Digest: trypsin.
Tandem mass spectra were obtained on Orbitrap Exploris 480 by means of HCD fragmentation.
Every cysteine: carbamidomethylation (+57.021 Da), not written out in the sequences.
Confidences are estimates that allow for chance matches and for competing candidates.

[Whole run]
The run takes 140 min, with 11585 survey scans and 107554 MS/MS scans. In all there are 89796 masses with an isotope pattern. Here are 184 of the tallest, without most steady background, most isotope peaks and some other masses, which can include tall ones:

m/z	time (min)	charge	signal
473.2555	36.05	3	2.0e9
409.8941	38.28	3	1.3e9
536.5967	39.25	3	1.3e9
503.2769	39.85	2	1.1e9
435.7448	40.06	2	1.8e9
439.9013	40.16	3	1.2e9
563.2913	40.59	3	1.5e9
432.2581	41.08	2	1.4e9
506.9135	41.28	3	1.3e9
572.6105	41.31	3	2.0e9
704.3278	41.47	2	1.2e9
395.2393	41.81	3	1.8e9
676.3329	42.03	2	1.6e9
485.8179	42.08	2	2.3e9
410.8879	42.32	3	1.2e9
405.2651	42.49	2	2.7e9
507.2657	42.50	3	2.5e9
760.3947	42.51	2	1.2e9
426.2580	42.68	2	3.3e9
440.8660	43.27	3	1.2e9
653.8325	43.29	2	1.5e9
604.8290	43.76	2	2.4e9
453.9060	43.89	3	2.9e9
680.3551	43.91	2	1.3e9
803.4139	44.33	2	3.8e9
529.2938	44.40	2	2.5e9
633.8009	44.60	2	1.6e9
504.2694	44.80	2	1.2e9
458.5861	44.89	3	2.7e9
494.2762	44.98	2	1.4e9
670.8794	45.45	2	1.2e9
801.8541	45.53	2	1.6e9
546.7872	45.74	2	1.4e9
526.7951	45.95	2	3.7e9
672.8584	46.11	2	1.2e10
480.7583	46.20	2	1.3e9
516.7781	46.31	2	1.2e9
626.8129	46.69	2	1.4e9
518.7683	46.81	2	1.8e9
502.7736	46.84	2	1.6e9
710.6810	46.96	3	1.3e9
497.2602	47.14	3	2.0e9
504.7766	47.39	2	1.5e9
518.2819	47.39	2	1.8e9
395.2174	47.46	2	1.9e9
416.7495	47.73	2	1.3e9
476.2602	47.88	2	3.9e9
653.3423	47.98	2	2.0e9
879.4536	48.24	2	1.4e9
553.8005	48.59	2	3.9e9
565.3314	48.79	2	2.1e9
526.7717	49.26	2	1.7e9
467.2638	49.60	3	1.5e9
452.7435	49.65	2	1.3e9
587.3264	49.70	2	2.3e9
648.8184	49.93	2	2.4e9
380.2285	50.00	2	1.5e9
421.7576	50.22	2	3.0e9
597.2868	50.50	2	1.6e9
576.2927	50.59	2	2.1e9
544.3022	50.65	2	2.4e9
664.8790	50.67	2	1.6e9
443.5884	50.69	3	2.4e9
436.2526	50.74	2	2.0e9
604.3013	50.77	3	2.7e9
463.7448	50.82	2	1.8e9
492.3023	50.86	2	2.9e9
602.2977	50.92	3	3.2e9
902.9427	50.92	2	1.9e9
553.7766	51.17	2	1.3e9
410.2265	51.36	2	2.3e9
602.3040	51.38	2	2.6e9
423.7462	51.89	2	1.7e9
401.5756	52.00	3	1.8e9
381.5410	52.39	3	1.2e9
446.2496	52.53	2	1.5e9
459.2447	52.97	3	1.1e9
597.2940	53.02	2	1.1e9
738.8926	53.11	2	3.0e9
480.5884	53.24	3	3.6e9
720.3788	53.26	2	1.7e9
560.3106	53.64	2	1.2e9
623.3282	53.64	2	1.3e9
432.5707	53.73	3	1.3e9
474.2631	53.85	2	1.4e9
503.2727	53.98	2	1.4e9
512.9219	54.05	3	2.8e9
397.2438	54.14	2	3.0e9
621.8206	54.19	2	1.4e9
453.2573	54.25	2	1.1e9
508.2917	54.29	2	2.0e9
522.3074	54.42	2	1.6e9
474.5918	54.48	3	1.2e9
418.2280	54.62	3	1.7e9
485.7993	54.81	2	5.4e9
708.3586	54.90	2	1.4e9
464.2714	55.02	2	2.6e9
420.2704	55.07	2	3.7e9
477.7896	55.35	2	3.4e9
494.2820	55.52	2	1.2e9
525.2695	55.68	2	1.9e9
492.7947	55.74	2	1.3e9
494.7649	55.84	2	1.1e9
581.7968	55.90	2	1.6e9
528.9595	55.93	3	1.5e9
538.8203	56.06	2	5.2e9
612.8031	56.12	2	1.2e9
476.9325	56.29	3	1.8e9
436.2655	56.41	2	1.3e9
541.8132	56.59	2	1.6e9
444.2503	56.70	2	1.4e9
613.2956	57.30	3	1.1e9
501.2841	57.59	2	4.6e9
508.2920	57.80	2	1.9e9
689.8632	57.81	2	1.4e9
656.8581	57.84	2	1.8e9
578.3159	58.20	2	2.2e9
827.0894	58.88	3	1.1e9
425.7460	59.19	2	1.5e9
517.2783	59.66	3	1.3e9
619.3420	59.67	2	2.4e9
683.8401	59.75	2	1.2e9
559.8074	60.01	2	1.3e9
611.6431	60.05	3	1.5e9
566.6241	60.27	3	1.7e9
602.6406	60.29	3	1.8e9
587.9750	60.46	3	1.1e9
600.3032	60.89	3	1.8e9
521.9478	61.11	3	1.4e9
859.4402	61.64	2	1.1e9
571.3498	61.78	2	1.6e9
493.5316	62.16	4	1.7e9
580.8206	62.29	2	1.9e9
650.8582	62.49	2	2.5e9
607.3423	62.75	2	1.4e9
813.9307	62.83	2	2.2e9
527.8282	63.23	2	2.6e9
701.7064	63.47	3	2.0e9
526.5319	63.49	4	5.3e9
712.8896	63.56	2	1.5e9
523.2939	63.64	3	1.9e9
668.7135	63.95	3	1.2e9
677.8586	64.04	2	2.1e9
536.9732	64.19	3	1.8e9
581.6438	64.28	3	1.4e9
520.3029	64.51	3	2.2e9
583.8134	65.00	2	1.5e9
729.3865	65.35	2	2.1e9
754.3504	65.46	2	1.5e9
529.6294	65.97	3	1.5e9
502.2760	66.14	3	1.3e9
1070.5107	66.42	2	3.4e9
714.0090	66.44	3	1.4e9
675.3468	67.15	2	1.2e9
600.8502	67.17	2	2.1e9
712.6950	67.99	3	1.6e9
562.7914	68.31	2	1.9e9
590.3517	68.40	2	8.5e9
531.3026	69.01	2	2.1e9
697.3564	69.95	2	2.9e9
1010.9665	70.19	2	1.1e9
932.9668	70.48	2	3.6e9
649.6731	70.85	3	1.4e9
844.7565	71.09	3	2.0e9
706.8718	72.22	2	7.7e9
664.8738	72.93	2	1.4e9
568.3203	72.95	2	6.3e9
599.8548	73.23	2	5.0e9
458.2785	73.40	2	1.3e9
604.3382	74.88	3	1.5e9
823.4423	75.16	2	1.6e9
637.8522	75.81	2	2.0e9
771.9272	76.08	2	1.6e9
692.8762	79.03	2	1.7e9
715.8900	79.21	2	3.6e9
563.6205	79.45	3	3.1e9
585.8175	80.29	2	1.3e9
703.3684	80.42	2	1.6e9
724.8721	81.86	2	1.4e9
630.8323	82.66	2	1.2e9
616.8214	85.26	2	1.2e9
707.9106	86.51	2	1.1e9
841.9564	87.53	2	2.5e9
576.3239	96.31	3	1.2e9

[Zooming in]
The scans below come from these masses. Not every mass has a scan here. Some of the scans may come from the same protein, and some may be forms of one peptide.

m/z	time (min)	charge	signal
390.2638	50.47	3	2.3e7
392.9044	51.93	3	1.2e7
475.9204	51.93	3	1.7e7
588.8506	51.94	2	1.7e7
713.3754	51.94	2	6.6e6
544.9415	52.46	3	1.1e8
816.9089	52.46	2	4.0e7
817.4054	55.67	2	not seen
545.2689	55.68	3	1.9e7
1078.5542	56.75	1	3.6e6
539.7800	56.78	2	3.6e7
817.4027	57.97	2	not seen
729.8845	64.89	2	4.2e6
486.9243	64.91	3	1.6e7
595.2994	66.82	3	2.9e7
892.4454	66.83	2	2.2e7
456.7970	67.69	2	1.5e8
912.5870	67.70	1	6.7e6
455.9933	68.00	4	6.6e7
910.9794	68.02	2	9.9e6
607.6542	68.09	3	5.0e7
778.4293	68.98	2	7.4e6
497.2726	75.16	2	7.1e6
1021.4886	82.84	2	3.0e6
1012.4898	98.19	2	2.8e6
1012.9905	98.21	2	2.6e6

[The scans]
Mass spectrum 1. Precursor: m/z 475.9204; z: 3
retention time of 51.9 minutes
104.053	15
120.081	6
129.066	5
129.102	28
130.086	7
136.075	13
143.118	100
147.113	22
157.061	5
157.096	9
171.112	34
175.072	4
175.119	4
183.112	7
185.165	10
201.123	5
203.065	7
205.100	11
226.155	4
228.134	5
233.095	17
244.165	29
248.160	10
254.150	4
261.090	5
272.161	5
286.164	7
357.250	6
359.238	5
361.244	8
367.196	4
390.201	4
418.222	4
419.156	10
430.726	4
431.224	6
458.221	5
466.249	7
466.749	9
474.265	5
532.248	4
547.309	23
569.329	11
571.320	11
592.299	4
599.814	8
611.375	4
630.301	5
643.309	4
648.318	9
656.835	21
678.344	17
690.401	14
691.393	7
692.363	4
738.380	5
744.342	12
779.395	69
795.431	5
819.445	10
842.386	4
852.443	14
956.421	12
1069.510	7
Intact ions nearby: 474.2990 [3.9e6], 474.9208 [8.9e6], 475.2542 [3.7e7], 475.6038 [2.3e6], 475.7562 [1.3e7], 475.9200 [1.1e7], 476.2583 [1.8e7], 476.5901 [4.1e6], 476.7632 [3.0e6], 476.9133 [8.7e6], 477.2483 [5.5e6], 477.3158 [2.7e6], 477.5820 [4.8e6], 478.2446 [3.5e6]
Identified fragments: y2 244.165 | y1-H2O 129.102 | y1 147.113 | y11²⁺ 656.835 | y5 569.329 | y11-NH3²⁺ 648.318 | y10²⁺ 599.814 | y1-NH3 130.086 | b9 1069.510 | y3 357.250 | F immonium 120.081 | b2 228.134 | y2-H2O 226.155
Candidate: INNFRPDPDLPK
ID confidence: almost certain, 99%
Probable second peptide in the scan: AVTMADITK, 2+, precursor 475.25. Ions: b2 171.112 | y2 248.160 | b3 272.161 | y3 361.244 | y5 547.309 | y6 678.344 | y7 779.395

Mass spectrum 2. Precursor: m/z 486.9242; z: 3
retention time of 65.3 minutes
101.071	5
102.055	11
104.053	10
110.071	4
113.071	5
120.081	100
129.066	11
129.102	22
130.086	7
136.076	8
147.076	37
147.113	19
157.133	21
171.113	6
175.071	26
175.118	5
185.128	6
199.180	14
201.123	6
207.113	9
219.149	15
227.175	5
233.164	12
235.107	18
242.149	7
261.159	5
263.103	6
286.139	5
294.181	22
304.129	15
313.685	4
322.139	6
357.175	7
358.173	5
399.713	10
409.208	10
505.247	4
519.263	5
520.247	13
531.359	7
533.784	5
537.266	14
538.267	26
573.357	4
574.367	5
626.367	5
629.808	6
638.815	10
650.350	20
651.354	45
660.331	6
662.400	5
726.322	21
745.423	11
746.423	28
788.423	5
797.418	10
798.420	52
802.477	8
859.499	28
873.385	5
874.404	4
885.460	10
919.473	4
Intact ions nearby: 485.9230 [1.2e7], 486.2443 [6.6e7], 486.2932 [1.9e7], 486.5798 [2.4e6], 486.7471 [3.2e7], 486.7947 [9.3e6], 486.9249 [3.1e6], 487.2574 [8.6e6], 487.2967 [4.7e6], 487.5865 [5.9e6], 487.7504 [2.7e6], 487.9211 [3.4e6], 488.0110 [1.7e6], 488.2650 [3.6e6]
Identified fragments: F immonium 120.081 | a2 235.107 | E immonium 102.055 | b2 263.103 | y5 626.367 | Q immonium 101.071 | y1 175.118 | y9-NH3²⁺ 533.784 | b3-H2O 358.173 | y5²⁺ 313.685
Candidate: DFLQLDTPPEKR
ID confidence: highly likely, 90%
Probable second peptide in the scan: SSFLQDFK, 2+, precursor 486.24. Ions: y1 147.113 | b2 175.071 | y2 294.181 | b3 322.139 | y3 409.208 | y4 537.266 | y5 650.350 | y6 797.418

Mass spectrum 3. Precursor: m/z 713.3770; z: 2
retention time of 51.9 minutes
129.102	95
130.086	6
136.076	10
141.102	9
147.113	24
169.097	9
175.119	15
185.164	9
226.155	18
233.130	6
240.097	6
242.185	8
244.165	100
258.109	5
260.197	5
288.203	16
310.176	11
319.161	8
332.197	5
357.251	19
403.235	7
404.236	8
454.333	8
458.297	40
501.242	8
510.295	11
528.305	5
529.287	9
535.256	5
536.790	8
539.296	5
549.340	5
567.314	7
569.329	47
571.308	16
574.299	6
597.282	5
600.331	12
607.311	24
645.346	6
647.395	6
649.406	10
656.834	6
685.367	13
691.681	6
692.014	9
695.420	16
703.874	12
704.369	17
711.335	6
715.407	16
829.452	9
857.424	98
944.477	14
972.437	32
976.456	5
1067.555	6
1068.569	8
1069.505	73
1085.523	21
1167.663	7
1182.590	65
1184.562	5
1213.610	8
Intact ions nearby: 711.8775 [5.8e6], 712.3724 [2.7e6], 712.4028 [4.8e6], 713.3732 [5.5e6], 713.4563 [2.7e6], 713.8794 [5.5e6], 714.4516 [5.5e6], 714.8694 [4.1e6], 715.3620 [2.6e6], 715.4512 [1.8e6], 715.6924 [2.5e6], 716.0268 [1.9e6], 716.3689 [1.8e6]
Same neutral mass as scan 1, at another charge and at about the same time. Recurring here: that scan's b9, y1, y2, y3, y5 and y11²⁺.
Identified fragments: y2 244.165 | b7 857.424 | y1-H2O 129.102 | b9 1069.505 | b10 1182.590 | y5 569.329 | y1 147.113 | y3 357.251 | y2-H2O 226.155 | parent-H2O²⁺ 704.369 | b5 645.346 | y9-NH3 1067.555 | y1-NH3 130.086 | y11²⁺ 656.834 | b9²⁺ 535.256
Candidate: INNFRPDPDLPK
ID confidence: almost certain, 99%

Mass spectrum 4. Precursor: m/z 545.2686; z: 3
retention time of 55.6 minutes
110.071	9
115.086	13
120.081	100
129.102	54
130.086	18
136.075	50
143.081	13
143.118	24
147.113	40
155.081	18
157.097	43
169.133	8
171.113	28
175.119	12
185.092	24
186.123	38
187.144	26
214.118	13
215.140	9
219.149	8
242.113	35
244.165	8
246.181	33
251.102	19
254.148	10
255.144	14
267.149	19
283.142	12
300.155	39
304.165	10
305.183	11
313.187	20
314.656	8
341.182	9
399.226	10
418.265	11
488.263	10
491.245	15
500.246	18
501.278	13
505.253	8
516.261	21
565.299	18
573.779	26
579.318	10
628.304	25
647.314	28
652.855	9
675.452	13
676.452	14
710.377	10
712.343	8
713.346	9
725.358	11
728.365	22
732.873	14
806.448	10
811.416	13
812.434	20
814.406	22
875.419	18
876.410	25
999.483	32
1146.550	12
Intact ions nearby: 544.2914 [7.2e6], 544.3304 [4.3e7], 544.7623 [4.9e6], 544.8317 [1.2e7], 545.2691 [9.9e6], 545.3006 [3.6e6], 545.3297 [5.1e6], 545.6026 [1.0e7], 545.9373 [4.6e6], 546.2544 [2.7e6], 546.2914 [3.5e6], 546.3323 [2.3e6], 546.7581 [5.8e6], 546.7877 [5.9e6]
Identified fragments: F immonium 120.081 | y1-H2O 129.102 | a2 157.097 | y1 147.113 | b3 242.113 | y10 999.483 | y12²⁺ 647.314 | y11²⁺ 573.779 | y6 628.304 | b2 185.092 | y8 814.406 | y15³⁺ 516.261 | a4 313.187 | y1-NH3 130.086 | y10²⁺ 500.246 | y5 491.245 | a3 214.118 | y11 1146.550 | y14²⁺ 725.358 | y3 305.183 | int. PGV 254.148 | int. GVF 304.165 | b4 341.182 | H immonium 110.071 | y6²⁺ 314.656
Candidate: SPGVFFGQSVHAN[Deamidated]GTK
ID confidence: highly likely, 95%

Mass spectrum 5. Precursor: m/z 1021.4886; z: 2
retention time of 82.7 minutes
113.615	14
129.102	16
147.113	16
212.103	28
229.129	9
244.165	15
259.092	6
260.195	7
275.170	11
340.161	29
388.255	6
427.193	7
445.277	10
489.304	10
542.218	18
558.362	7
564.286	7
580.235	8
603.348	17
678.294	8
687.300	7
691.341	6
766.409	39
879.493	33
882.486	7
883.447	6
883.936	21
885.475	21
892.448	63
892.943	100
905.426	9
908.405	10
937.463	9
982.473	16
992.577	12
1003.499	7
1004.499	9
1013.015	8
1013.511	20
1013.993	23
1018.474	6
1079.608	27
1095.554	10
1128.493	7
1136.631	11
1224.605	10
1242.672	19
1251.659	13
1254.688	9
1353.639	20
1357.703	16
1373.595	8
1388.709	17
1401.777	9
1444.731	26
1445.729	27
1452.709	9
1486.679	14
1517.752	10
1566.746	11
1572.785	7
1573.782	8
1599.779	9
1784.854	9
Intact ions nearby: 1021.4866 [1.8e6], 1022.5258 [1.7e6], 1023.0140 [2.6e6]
Identified fragments: y15²⁺ iso1 892.943 | y15²⁺ 892.448 | y6 766.409 | y7 879.493 | int. PNQ 340.161 | y9 1079.608 | y12 iso1 1445.729 | y12 1444.731 | y15-NH3²⁺ 883.936 | y10 1242.672 | int. PNQSD 542.218 | y5 603.348 | y1 147.113 | y11 1357.703 | y1-H2O 129.102 | y8 992.577 | y2 275.170 | y4 489.304 | b5-H2O 580.235 | y13 iso1 1573.782 | y13 1572.785 | int. PNQS 427.193 | b2 259.092 | y3 388.255 | y15-H2O²⁺ 883.447
Candidate: EEPNQSDYSIIYNTLQK
ID confidence: almost certain, 99%

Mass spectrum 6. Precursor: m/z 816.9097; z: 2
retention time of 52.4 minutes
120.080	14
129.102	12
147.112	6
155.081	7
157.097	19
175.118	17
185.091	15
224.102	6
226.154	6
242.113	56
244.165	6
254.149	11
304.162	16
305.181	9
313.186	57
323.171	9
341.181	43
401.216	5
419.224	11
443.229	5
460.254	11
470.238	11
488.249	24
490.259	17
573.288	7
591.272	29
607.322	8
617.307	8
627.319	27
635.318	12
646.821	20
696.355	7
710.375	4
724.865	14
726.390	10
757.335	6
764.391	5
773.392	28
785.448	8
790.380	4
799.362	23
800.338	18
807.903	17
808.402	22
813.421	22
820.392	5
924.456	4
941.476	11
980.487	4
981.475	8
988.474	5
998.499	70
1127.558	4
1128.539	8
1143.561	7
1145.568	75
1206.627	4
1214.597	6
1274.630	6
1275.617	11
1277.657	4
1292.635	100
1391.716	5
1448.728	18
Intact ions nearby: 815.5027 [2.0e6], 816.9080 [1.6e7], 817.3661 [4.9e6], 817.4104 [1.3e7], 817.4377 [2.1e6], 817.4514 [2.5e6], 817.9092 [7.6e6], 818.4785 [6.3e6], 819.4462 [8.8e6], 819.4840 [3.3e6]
Against scan 4, the neutral mass is about 0.98 Da lighter. Recurring here: that scan's b2, b3, b4, y1 and y3. Shifted by that mass: scan 4's y5 to 490.259, y6 to 627.319, y8 to 813.421, y10 to 998.499, y11 to 1145.568.
Identified fragments: y12 1292.635 | y11 1145.568 | y10 998.499 | a4 313.186 | b3 242.113 | b4 341.181 | y15²⁺ 773.392 | y6 627.319 | b5 488.249 | parent-NH3²⁺ 808.402 | y8 813.421 | y12²⁺ 646.821 | a2 157.097 | y14 1448.728 | parent-H2O²⁺ 807.903 | y5 490.259 | b2 185.091 | F immonium 120.080 | y14²⁺ 724.865 | y1-H2O 129.102 | b6 635.318 | int. PGV 254.149 | y4 419.224 | a5 460.254 | b5-H2O 470.238 | y9 941.476 | y12-NH3 1275.617 | y7 726.390 | y3 305.181 | b4-H2O 323.171 | a6 607.322 | y11-NH3 1128.539 | y10-NH3 981.475 | b6-H2O 617.307 | b11 1143.561 | y11²⁺ 573.288 | y13²⁺ 696.355 | int. PG 155.081 | b3-H2O 224.102 | y12-H2O 1274.630 | y1 147.112 | b12 1214.597 | y4-H2O 401.216 | b8 820.392 | y15-H2O²⁺ 764.391 | y11-H2O 1127.558 | y9-NH3 924.456 | y10-H2O 980.487
Candidate: SPGVFFGQSVHANGTK
ID confidence: almost certain, 99%

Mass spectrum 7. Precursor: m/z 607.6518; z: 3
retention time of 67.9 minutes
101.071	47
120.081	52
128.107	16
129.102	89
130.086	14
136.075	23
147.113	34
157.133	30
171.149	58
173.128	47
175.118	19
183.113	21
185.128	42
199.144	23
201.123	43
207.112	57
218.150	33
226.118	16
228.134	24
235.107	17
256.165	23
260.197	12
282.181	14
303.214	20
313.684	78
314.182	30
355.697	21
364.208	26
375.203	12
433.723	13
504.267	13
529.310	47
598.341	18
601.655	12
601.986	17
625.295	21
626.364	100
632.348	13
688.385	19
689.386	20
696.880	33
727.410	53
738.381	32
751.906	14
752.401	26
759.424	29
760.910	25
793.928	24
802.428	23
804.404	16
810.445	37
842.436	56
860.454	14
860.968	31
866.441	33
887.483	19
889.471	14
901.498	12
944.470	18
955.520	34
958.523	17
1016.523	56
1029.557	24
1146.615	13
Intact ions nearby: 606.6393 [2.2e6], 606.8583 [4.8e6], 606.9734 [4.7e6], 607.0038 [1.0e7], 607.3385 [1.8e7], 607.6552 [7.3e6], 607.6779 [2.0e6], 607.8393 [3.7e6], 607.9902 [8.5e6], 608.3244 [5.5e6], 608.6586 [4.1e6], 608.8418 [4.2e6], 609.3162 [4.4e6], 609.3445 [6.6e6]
Against scan 2, this peptide measures about 362.18 Da heavier. Shared peaks include that scan's y1, y5 and y5²⁺. Moved by the same mass: scan 2's b2 to 625.295 (b5 here).
Identified fragments: y5 626.364 | y5²⁺ 313.684 | a2 207.112 | y7 842.436 | y6 727.410 | F immonium 120.081 | y4 529.310 | Q immonium 101.071 | y8 955.520 | b7 866.441 | b6 738.381 | y6²⁺ 364.208 | y13²⁺ 793.928 | y6-NH3²⁺ 355.697 | b5 625.295 | y2 303.214 | y1 175.118 | b2 235.107 | parent-NH3³⁺ 601.986 | b7²⁺ 433.723 | parent-H2O³⁺ 601.655
Candidate: SFKDFLQLDTPPEKR
ID confidence: highly likely, 90%
Probable second peptide in the scan: LAAAQAAIEDLK, 2+, precursor 607.34. Ions: y1 147.113 | b2 185.128 | b3 256.165 | y2 260.197 | y4 504.267 | y6 688.385 | y7 759.424 | y8 887.483 | y9 958.523 | y10 1029.557

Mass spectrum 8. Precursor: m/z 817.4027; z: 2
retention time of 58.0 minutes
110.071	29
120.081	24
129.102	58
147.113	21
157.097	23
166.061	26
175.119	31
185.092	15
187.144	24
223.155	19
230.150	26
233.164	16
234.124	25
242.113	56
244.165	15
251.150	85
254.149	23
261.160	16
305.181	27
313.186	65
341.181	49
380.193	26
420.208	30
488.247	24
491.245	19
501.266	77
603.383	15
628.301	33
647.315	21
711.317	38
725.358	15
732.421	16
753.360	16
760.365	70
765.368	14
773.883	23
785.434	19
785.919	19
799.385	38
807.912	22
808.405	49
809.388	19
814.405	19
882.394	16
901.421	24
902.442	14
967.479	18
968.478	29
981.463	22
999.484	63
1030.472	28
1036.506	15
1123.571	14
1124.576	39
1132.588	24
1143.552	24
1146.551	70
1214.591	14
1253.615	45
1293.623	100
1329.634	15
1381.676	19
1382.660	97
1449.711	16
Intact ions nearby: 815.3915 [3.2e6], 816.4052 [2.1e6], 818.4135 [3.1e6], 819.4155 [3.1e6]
The same neutral mass as scan 4, at another charge, but 2 min later. The peaks in common include scan 4's y3, y5, y6, y8, y10, y11, y12²⁺ and y14²⁺.
Identified fragments: y12 1293.623 | y11 1146.551 | a4 313.186 | y10 999.484 | y1-H2O 129.102 | b3 242.113 | b4 341.181 | y6 628.301 | y4 420.208 | H immonium 110.071 | y3 305.181 | y2-H2O 230.150 | b11 1143.552 | F immonium 120.081 | b5 488.247 | y15²⁺ 773.883 | int. PGV 254.149 | a2 157.097 | y12²⁺ 647.315 | y1 147.113 | y5 491.245 | y8 814.405 | y14 1449.711 | b2 185.092 | y14²⁺ 725.358 | y15-NH3²⁺ 765.368 | b12 1214.591
Candidate: SPGVFFGQSVHAN[Deamidated]GTK
ID confidence: almost certain, 99%

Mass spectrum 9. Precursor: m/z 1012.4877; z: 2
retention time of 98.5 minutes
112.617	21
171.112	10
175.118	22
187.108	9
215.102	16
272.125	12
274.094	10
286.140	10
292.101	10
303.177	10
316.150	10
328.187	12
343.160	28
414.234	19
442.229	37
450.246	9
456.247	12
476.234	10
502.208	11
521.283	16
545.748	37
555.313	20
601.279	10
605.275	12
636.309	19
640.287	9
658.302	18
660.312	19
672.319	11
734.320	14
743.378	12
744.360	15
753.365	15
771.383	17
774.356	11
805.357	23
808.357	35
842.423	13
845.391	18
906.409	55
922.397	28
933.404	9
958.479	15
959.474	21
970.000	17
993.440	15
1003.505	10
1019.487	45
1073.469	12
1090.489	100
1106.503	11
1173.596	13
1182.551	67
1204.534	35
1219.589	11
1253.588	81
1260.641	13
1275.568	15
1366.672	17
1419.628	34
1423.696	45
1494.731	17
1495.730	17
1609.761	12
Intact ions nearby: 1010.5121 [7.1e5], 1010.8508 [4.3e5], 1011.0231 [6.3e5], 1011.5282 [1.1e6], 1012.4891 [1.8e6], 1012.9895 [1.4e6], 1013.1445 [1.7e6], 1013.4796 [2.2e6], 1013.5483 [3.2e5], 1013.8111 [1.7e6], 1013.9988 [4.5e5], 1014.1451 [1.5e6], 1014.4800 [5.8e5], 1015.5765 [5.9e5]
Identified fragments: y11 1253.588 | y10 1182.551 | y8 906.409 | y13 1423.696 | y9 1019.487 | y7 805.357 | b7 658.302 | y14 iso1 1495.730 | b8 771.383 | y12 1366.672 | y14 1494.731 | b2 215.102 | y6 734.320 | b9 842.423 | y5 605.275 | b3 328.187 | y15 1609.761 | int. DLS 316.150 | y4 476.234 | b6 601.279 | a2 187.108 | b7-H2O 640.287
Candidate: VDLSDAGLAYLTAEEEEAK
ID confidence: almost certain, 99%
Probable second peptide in the scan: VADGVISTSEM[Oxidation]IGQTLGSANPANGDDAFQR, 3+, precursor 1013.14. Ions: b2 171.112 | y1 175.118 | b3 286.140 | y2 303.177 | b4 343.160 | b5 442.229 | y3 450.246 | y4 521.283 | b6 555.313 | y5 636.309 | y7 808.357 | y8 922.397 | y9 993.440 | y10 1090.489 | b11 1106.503 | y11 1204.534 | b12 1219.589 | y12 1275.568 | y14 1419.628

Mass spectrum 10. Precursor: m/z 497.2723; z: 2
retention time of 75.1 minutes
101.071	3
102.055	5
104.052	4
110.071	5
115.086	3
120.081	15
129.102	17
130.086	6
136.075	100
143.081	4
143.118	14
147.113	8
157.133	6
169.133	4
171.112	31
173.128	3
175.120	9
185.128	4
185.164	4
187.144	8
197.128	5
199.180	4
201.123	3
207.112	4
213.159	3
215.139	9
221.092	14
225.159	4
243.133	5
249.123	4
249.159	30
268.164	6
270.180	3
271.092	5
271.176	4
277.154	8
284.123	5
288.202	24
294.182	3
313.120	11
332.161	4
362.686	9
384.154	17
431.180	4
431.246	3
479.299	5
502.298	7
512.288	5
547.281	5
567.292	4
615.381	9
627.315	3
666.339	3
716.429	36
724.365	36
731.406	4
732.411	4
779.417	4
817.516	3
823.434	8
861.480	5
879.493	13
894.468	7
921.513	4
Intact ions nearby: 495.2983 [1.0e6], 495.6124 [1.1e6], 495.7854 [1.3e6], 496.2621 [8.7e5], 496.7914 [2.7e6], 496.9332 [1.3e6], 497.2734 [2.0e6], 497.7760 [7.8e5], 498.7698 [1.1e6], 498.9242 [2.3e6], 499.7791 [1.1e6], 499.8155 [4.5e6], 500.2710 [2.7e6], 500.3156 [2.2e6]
Identified fragments: y6 724.365 | b2 171.112 | y1-H2O 129.102 | F immonium 120.081 | a2 143.118 | y6²⁺ 362.686 | y1 147.113 | y7 823.434 | y2-NH3 277.154 | y8 894.468 | int. AVP 268.164 | y1-NH3 130.086 | int. PDA 284.123 | y4 512.288 | y5 627.315 | b3 270.180 | y2 294.182
Candidate: VAVPDAFFK
ID confidence: almost certain, 99%

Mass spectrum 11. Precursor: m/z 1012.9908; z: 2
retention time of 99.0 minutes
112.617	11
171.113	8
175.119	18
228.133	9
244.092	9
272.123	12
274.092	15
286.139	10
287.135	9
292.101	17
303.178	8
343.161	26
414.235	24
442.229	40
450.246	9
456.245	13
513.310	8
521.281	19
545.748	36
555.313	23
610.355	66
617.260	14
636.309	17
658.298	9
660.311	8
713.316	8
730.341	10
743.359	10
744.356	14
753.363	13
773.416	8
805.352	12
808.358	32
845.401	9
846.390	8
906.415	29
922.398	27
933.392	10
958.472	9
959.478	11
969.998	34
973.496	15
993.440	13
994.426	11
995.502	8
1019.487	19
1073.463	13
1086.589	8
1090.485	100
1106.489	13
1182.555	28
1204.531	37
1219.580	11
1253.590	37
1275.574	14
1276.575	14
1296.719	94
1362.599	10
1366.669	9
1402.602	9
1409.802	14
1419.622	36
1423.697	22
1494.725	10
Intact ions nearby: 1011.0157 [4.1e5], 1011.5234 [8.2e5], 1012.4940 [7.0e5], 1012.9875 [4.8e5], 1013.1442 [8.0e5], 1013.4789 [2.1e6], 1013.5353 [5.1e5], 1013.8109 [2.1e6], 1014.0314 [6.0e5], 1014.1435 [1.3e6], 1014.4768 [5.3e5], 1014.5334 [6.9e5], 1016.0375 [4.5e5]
Identified fragments: y11 1253.590 | y8 906.415 | y10 1182.555 | y13 1423.697 | y9 1019.487 | b8-H2O 753.363 | y7 805.352 | y14 1494.725 | y12 1366.669 | b7 658.298
Candidate: VDLSDAGLAYLTAEEEEAK isolated at M+1
ID confidence: highly likely, 90%

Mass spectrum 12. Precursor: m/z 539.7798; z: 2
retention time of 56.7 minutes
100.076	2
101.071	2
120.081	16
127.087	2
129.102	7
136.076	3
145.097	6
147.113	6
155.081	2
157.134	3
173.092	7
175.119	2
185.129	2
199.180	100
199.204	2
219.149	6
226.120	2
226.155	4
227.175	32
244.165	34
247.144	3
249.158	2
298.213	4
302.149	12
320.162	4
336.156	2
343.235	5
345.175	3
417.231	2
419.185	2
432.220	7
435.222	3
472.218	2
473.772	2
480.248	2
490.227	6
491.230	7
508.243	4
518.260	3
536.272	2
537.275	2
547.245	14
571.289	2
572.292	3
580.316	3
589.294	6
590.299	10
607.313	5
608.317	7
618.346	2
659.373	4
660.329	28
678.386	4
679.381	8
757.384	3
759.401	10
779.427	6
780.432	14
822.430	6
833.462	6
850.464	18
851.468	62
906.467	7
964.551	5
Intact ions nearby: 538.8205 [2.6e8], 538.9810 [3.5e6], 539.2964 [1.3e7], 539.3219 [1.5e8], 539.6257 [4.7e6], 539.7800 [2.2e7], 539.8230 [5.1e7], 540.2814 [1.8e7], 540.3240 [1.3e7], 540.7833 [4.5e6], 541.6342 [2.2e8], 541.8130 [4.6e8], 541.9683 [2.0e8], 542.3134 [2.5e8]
Identified fragments: y6 660.329 | F immonium 120.081 | y5 547.245 | b3-H2O 302.149 | y7 759.401 | y4 432.220 | b2 173.092 | y8 906.467 | a2 145.097 | b3 320.162 | b8-H2O 757.384 | b2-H2O 155.081 | y1 175.119
Candidate: ATFVIN[Deamidated]GAER
ID confidence: almost certain, 99%

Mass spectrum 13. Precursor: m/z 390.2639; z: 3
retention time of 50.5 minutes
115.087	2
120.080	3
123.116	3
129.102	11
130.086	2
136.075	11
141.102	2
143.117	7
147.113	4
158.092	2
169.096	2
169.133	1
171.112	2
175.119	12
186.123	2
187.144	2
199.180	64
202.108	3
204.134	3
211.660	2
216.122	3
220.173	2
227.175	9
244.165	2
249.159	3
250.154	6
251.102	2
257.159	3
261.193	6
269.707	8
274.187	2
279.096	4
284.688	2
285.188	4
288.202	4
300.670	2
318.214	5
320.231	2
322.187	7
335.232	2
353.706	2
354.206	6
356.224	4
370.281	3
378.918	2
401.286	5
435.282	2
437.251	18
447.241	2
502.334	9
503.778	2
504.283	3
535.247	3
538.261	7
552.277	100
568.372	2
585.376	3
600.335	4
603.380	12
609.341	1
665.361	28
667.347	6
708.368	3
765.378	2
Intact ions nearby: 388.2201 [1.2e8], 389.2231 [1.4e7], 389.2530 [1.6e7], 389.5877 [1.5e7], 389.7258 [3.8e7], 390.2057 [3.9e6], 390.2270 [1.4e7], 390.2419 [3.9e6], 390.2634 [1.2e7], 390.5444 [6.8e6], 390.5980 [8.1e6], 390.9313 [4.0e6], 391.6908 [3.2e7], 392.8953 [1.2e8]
Identified fragments: y5 603.380 | y1 175.119 | b2²⁺ 129.102 | y4 502.334 | y3 401.286 | y2 288.202 | b3 370.281 | y5-H2O 585.376 | y1-NH3 158.092
Candidate: KKLPVTTLLR
ID confidence: highly likely, 90%

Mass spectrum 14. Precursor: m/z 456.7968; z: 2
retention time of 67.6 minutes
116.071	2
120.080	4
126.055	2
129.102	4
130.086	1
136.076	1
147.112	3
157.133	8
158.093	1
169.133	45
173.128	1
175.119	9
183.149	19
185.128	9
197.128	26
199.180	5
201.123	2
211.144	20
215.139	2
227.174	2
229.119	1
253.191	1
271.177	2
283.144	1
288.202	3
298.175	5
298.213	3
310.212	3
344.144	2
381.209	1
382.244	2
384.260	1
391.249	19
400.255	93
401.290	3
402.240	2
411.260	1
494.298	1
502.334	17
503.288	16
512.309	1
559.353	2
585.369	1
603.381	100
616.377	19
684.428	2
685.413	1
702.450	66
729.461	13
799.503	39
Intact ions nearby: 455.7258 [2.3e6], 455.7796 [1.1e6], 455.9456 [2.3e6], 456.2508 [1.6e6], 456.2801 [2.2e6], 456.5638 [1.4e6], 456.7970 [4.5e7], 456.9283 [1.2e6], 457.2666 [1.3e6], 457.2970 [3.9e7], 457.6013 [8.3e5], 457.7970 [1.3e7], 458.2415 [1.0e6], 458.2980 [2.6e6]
Relative to scan 13, the neutral mass is about 256.19 Da lighter. Recurring here: scan 13's y1, y2, y3, y4 and y5.
Identified fragments: y5 603.381 | y7²⁺ 400.255 | y6 702.450 | int. PV-CO 169.133 | y7 799.503 | int. PV 197.128 | b2 211.144 | a2 183.149 | y7-H2O²⁺ 391.249 | y4 502.334 | y1 175.119 | int. LL-CO 199.180 | int. PVT 298.175 | y3 401.290 | b3 310.212 | y2 288.202 | int. VT 201.123 | int. LL 227.174 | y2-NH3 271.177 | int. TL 215.139 | y5-H2O 585.369 | int. VT-CO 173.128 | b5-H2O 494.298 | b5 512.309 | b4 411.260 | y1-NH3 158.093 | y3-NH3 384.260
Candidate: LPVTTLLR
ID confidence: almost certain, 99%

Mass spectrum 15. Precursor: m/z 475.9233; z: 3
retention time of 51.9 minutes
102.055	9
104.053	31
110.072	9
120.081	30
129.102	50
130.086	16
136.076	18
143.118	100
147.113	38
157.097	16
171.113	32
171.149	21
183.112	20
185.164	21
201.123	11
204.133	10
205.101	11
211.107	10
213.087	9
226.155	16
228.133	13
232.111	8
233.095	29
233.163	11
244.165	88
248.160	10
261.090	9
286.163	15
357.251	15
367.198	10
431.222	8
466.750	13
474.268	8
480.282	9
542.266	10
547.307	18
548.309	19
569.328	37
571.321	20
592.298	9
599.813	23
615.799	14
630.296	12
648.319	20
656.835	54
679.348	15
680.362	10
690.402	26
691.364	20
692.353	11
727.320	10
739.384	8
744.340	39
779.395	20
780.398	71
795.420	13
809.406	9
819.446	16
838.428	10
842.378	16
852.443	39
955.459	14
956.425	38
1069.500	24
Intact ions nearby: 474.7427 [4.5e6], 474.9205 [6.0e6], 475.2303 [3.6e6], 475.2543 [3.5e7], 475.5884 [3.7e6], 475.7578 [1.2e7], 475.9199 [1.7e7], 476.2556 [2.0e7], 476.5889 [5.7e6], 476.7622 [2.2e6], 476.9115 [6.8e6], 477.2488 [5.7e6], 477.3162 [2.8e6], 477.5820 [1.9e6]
The same neutral mass as scan 3, in a different charge state and at about the same time. Shared peaks include that scan's b9, y1, y2, y3, y5 and y11²⁺.
Identified fragments: y2 244.165 | y11²⁺ 656.835 | y1-H2O 129.102 | y1 147.113 | y5 569.328 | F immonium 120.081 | b9 1069.500 | y10²⁺ 599.813 | y11-NH3²⁺ 648.319 | y2-H2O 226.155 | y1-NH3 130.086 | y3 357.251 | b2 228.133 | b2-NH3 211.107
Candidate: INNFRPDPDLPK
ID confidence: almost certain, 99%

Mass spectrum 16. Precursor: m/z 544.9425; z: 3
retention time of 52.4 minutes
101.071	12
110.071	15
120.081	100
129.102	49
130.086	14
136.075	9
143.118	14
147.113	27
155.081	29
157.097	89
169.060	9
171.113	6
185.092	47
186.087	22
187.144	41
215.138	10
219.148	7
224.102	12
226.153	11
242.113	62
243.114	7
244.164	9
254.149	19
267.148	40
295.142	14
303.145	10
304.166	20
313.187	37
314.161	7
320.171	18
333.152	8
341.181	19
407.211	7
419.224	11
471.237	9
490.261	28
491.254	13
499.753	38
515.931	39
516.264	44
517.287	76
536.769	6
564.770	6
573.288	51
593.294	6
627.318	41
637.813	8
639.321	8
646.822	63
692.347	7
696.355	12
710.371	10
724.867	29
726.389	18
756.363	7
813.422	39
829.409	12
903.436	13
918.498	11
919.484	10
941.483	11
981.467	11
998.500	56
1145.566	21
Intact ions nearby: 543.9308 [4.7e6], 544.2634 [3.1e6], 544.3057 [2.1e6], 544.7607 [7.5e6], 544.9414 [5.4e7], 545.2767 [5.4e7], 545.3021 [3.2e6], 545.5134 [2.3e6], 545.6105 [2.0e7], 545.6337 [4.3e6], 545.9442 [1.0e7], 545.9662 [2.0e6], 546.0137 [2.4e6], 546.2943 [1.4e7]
The same neutral mass as scan 6, in a different charge state and at about the same time. Shared peaks include scan 6's y8, y9, y10, y11, y11²⁺, y12²⁺, y13²⁺ and y14²⁺.
Identified fragments: F immonium 120.081 | a2 157.097 | y12²⁺ 646.822 | b3 242.113 | y10 998.500 | y11²⁺ 573.288 | y1-H2O 129.102 | b2 185.092 | y15³⁺ iso1 516.264 | y6 627.318 | int. FF-CO 267.148 | y8 813.422 | y15³⁺ 515.931 | y10²⁺ 499.753 | a4 313.187 | int. PG 155.081 | y14²⁺ 724.867 | y5 490.261 | y1 147.113 | int. GQ 186.087 | y11 1145.566 | int. GVF 304.166 | int. PGV 254.149 | b4 341.181 | y7 726.389 | H immonium 110.071 | int. FF 295.142 | y1-NH3 130.086 | Q immonium 101.071 | b3-H2O 224.102 | y13²⁺ 696.355 | y10-NH3 981.467 | y4 419.224 | y9 941.483 | int. FGQ 333.152 | y12-H2O²⁺ 637.813 | y6²⁺ 314.161 | y8²⁺ 407.211 | y11-NH3²⁺ 564.770
Candidate: SPGVFFGQSVHANGTK
ID confidence: almost certain, 99%

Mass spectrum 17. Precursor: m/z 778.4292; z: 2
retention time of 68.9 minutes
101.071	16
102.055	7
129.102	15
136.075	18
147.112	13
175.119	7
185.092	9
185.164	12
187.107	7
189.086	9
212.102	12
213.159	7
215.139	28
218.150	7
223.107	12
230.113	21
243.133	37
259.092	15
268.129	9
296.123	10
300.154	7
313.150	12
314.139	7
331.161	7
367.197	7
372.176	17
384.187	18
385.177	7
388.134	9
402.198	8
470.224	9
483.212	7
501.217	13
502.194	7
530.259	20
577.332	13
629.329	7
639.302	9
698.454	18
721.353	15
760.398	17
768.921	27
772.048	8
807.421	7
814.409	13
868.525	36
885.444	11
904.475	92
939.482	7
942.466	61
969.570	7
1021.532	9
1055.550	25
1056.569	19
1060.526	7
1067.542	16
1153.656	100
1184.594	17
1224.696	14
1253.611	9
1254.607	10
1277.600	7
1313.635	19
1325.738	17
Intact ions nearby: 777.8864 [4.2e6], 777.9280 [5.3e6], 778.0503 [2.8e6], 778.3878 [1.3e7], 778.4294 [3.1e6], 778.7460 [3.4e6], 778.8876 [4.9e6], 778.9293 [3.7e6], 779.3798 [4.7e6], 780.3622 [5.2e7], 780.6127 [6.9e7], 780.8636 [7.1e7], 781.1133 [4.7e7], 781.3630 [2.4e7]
Identified fragments: y10 1153.656 | y7 868.525 | parent-H2O²⁺ 768.921 | b2 230.113 | b4-H2O 384.187 | y12 1325.738 | a1 101.071 | y11 1224.696 | y10²⁺ 577.332 | b3-H2O 313.150 | b2-H2O 212.102 | b4 402.198 | y1 175.119 | y8 969.570 | b3 331.161 | E immonium 102.055
Candidate: QTTAPSTPEILLQR isolated at M+1
ID confidence: highly likely, 90%

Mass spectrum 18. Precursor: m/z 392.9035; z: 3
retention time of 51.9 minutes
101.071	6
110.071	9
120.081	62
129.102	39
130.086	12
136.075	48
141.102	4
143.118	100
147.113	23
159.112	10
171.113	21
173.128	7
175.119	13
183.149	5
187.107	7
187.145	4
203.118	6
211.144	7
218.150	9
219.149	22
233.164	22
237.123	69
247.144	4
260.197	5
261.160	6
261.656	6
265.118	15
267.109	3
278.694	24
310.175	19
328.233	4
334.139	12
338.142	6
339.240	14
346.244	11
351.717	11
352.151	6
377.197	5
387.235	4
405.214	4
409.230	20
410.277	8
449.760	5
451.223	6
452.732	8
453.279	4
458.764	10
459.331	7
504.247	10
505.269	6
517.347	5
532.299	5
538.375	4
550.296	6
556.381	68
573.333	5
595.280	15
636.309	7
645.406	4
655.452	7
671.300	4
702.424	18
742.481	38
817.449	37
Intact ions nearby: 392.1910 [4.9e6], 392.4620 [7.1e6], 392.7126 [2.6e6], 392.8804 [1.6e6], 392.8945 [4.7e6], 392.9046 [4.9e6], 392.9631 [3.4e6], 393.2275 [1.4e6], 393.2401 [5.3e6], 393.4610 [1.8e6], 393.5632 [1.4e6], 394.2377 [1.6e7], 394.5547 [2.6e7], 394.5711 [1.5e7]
Identified fragments: a2 143.118 | int. TY-CO 237.123 | y5 556.381 | Y immonium 136.075 | y1-H2O 129.102 | y7 742.481 | y5²⁺ 278.694 | y1 147.113 | b2 171.113 | int. TY 265.118 | int. PLK 339.240 | y1-NH3 130.086 | int. TYS-H2O 334.139 | y3 346.244 | b5-H2O 504.247 | int. SV-CO 159.112 | y2 218.150 | int. PLKA 410.277 | y4 459.331 | y6 655.452 | int. PL 211.144 | int. SV 187.107 | int. TYS 352.151 | int. PL-CO 183.149 | y8²⁺ 453.279 | y6²⁺ 328.233
Candidate: GLTYSVPLKAK
ID confidence: almost certain, 99%
Probable second peptide in the scan: IFVDGGATLKR, 3+, precursor 392.90. Ions: y1 175.119 | b2 261.160 | y4 517.347 | y6 645.406 | y7 702.424 | y8 817.449

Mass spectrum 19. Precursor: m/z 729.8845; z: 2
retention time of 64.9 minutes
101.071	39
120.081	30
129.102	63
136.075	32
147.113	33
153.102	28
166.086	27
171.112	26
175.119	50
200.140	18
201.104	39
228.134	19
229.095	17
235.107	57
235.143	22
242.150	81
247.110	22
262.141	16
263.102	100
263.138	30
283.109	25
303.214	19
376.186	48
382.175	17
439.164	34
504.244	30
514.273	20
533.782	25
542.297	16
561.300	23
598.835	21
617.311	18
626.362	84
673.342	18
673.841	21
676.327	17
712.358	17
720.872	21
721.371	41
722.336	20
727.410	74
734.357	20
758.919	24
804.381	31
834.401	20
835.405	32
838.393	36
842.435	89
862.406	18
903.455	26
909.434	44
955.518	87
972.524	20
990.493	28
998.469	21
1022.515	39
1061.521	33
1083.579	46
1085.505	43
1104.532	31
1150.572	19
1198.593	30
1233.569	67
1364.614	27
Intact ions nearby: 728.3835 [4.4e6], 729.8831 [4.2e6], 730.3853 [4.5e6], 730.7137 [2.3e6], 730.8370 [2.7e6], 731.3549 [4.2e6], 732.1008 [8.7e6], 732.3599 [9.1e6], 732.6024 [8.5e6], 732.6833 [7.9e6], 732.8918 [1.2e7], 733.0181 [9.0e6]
Same neutral mass as scan 2, at another charge and at about the same time. Recurring here: scan 2's b2, y1 and y5.
Identified fragments: b2 263.102 | y7 842.435 | y8 955.518 | y5 626.362 | y6 727.410 | a2 235.107 | y1 175.119 | b3 376.186 | y9 1083.579 | parent-NH3²⁺ 721.371 | Q immonium 101.071 | F immonium 120.081 | b4 504.244 | y9-NH3²⁺ 533.782 | y10²⁺ 598.835 | parent-H2O²⁺ 720.872 | y2 303.214 | y9²⁺ 542.297
Candidate: DFLQLDTPPEKR
ID confidence: almost certain, 99%

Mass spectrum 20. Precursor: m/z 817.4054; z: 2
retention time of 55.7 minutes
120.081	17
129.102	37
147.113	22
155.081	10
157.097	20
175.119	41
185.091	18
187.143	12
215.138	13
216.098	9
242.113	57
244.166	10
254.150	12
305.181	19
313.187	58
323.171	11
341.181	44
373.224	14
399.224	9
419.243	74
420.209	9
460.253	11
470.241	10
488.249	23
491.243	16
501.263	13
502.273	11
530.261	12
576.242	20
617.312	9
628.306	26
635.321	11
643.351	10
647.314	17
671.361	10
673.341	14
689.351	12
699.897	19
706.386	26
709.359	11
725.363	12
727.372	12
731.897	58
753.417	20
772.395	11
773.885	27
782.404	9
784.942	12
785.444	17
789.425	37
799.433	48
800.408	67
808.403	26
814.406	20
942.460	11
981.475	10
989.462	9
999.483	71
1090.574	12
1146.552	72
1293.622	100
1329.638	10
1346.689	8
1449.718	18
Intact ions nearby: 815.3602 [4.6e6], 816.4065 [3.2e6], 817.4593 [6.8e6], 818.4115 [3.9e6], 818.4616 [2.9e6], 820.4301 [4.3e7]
The same precursor as scan 8, but 2 min earlier. The peaks in common include scan 8's y8, y10, y11, y12, y12²⁺, y14, y14²⁺ and y15²⁺.
Identified fragments: y12 1293.622 | y11 1146.552 | y10 999.483 | a4 313.187 | b3 242.113 | b4 341.181 | y1-H2O 129.102 | y15²⁺ 773.885 | y6 628.306 | parent-H2O²⁺ 808.403 | b5 488.249 | y1 147.113 | y8 814.406 | a2 157.097 | y3 305.181 | y14 1449.718 | b2 185.091 | F immonium 120.081 | y12²⁺ 647.314 | y5 491.243 | int. PGV 254.150 | y14²⁺ 725.363 | y7 727.372 | b6 635.321 | b4-H2O 323.171 | a5 460.253 | y7-H2O 709.359 | y9 942.460 | int. PG 155.081 | b5-H2O 470.241 | y10-H2O 981.475 | b6-H2O 617.312 | b10-NH3 989.462 | y4 420.209 | int. QS 216.098
Candidate: SPGVFFGQSVHAN[Deamidated]GTK
ID confidence: almost certain, 99%

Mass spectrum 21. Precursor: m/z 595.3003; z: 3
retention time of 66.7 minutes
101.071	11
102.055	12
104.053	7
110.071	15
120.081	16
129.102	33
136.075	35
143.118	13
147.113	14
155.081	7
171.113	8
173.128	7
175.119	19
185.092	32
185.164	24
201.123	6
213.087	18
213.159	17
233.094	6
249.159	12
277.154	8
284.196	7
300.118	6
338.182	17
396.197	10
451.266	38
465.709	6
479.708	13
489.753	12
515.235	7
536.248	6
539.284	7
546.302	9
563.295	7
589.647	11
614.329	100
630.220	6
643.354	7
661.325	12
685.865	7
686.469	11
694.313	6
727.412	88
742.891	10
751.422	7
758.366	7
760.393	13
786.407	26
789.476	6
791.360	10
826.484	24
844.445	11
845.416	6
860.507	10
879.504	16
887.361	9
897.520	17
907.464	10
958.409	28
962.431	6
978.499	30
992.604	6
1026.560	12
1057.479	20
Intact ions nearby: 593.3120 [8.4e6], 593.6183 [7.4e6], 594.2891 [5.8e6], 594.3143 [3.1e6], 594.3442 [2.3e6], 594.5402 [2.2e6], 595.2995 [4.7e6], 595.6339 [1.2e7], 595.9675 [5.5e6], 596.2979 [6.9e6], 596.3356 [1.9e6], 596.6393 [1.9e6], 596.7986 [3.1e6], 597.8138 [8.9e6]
Identified fragments: y4 614.329 | y5 727.412 | y3 451.266 | Y immonium 136.075 | a2 185.092 | b9 958.409 | y13²⁺ 786.407 | y6 826.484 | int. VL-CO 185.164 | b10 1057.479 | y1 175.119 | b2 213.087 | int. VL 213.159 | y7 897.520 | y2 338.182 | int. AV-CO 143.118 | b9²⁺ 479.708 | int. LY-CO 249.159 | E immonium 102.055 | y8 1026.560 | y12²⁺ 742.891 | int. LY 277.154 | int. AV 171.113 | y11²⁺ 685.865 | int. AVL 284.196 | b3 300.118
Candidate: DPSNSEKEAVLYIYR
ID confidence: almost certain, 99%

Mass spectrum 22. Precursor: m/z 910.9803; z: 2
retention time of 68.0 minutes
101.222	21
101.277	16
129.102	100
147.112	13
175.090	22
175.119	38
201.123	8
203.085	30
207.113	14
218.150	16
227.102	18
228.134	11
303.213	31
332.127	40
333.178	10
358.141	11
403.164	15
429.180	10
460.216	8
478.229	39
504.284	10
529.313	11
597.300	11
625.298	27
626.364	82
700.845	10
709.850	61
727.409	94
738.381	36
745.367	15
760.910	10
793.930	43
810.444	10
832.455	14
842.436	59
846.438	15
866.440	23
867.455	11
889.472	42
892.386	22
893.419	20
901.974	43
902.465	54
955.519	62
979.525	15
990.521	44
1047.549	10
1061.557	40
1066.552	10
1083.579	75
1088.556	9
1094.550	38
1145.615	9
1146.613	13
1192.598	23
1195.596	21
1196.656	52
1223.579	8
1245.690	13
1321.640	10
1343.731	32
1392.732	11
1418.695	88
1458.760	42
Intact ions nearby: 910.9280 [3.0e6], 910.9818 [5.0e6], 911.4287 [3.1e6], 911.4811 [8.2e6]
The same neutral mass as scan 7, in a different charge state and at about the same time. Recurring here: that scan's y1, y2, y4, y5, y6, y7, y8 and y13²⁺.
Identified fragments: y6 727.409 | y5 626.364 | y9 1083.579 | y8 955.519 | y7 842.436 | parent-NH3²⁺ 902.465 | y10 1196.656 | y13²⁺ 793.930 | parent-H2O²⁺ 901.974 | y12 1458.760 | b4 478.229 | b9 1094.550 | y1 175.119 | b6 738.381 | y11 1343.731 | y2 303.213 | b5 625.298 | b7 866.440 | b10 1195.596 | int. PE 227.102 | b8 979.525 | a2 207.113 | a5 597.300 | y4 529.313 | y9-NH3 1066.552 | int. KDFL 504.284 | b4-H2O 460.216
Candidate: SFKDFLQLDTPPEKR
ID confidence: almost certain, 99%
Probable second peptide in the scan: AMEAPEMATGGASTVELR, 2+, precursor 910.93. Ions: b2 203.085 | b3 332.127 | b4 403.164 | y8 832.455 | y9 889.472 | y10 990.521 | y11 1061.557 | y12 1192.598 | y13 1321.640 | y14 1418.695

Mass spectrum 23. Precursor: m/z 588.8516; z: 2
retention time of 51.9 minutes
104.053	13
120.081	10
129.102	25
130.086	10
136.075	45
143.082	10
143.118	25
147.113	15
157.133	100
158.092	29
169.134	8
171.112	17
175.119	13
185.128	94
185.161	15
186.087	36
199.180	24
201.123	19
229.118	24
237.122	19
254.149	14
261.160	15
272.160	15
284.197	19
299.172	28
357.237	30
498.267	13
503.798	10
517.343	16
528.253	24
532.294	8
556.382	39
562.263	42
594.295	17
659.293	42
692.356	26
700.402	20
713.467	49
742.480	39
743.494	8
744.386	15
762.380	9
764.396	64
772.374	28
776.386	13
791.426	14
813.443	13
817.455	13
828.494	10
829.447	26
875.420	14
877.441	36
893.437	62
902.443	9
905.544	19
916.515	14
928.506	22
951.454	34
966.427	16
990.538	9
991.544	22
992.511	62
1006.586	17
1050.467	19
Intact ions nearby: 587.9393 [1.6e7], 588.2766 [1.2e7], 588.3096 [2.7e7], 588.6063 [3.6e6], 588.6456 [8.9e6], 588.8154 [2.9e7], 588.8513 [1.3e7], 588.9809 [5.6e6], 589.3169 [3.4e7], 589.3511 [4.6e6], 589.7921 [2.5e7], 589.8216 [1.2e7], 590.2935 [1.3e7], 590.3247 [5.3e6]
The same neutral mass as scan 18, at another charge and at about the same time. Shared peaks include that scan's b2, y1, y5 and y7.
Identified fragments: Y immonium 136.075 | y5 556.382 | y7 742.480 | a2 143.118 | y1-H2O 129.102 | y2-NH3 201.123 | y8 905.544 | y9 1006.586 | b2 171.112 | y1 147.113 | b3 272.160 | b3-H2O 254.149 | b8-H2O 813.443 | y9²⁺ 503.798 | y1-NH3 130.086
Candidate: GLTYSVPLKAK
ID confidence: almost certain, 99%
Probable second peptide in the scan: AIVEGINM[Oxidation]VSK, 2+, precursor 588.82. Ions: b2 185.128 | b3 284.197 | y7 764.396 | y8 893.437 | y9 992.511

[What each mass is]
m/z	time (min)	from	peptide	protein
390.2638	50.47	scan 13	KKLPVTTLLR	rpoB
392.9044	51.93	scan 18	GLTYSVPLKAK	rpoB
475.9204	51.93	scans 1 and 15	INNFRPDPDLPK	nucA
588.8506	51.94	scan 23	GLTYSVPLKAK	rpoB
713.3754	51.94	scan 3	INNFRPDPDLPK	nucA
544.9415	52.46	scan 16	SPGVFFGQSVHANGTK	rpoB
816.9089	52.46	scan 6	SPGVFFGQSVHANGTK	rpoB
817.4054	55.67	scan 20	SPGVFFGQSVHAN[Deamidated]GTK	rpoB
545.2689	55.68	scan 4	SPGVFFGQSVHAN[Deamidated]GTK	rpoB
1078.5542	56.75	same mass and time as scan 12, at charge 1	ATFVIN[Deamidated]GAER	rpoB
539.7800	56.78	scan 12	ATFVIN[Deamidated]GAER	rpoB
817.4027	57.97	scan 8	SPGVFFGQSVHAN[Deamidated]GTK	rpoB
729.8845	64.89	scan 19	DFLQLDTPPEKR	rpoB
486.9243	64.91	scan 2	DFLQLDTPPEKR	rpoB
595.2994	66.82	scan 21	DPSNSEKEAVLYIYR	rpoB
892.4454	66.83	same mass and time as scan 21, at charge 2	DPSNSEKEAVLYIYR	rpoB
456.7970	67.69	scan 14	LPVTTLLR	rpoB
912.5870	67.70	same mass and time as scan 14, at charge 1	LPVTTLLR	rpoB
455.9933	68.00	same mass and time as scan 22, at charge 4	SFKDFLQLDTPPEKR	rpoB
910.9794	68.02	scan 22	SFKDFLQLDTPPEKR	rpoB
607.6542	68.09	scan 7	SFKDFLQLDTPPEKR	rpoB
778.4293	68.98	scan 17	QTTAPSTPEILLQR isolated at M+1	nucA
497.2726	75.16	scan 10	VAVPDAFFK	nucA
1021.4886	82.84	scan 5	EEPNQSDYSIIYNTLQK	rpoB
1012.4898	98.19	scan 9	VDLSDAGLAYLTAEEEEAK	a variant or close relative of rpoB
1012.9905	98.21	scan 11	VDLSDAGLAYLTAEEEEAK isolated at M+1	a variant or close relative of rpoB

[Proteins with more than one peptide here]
- Scans 1, 3, 10, 15 and 17: 3 peptides of Endonuclease (nucA, A0A6N2X0H2, Bacteroides intestinalis). These scans cover residues 62-75, 108-119 and 210-218 of its 283 residues.
- Scans 2, 4, 5, 6, 7, 8, 9, 11, 12, 13, 14, 16, 18, 19, 20, 21, 22 and 23: 10 peptides of DNA-directed RNA polymerase subunit beta (rpoB, A0A4Q5HJ40, Bacteroides intestinalis) or of its close relatives.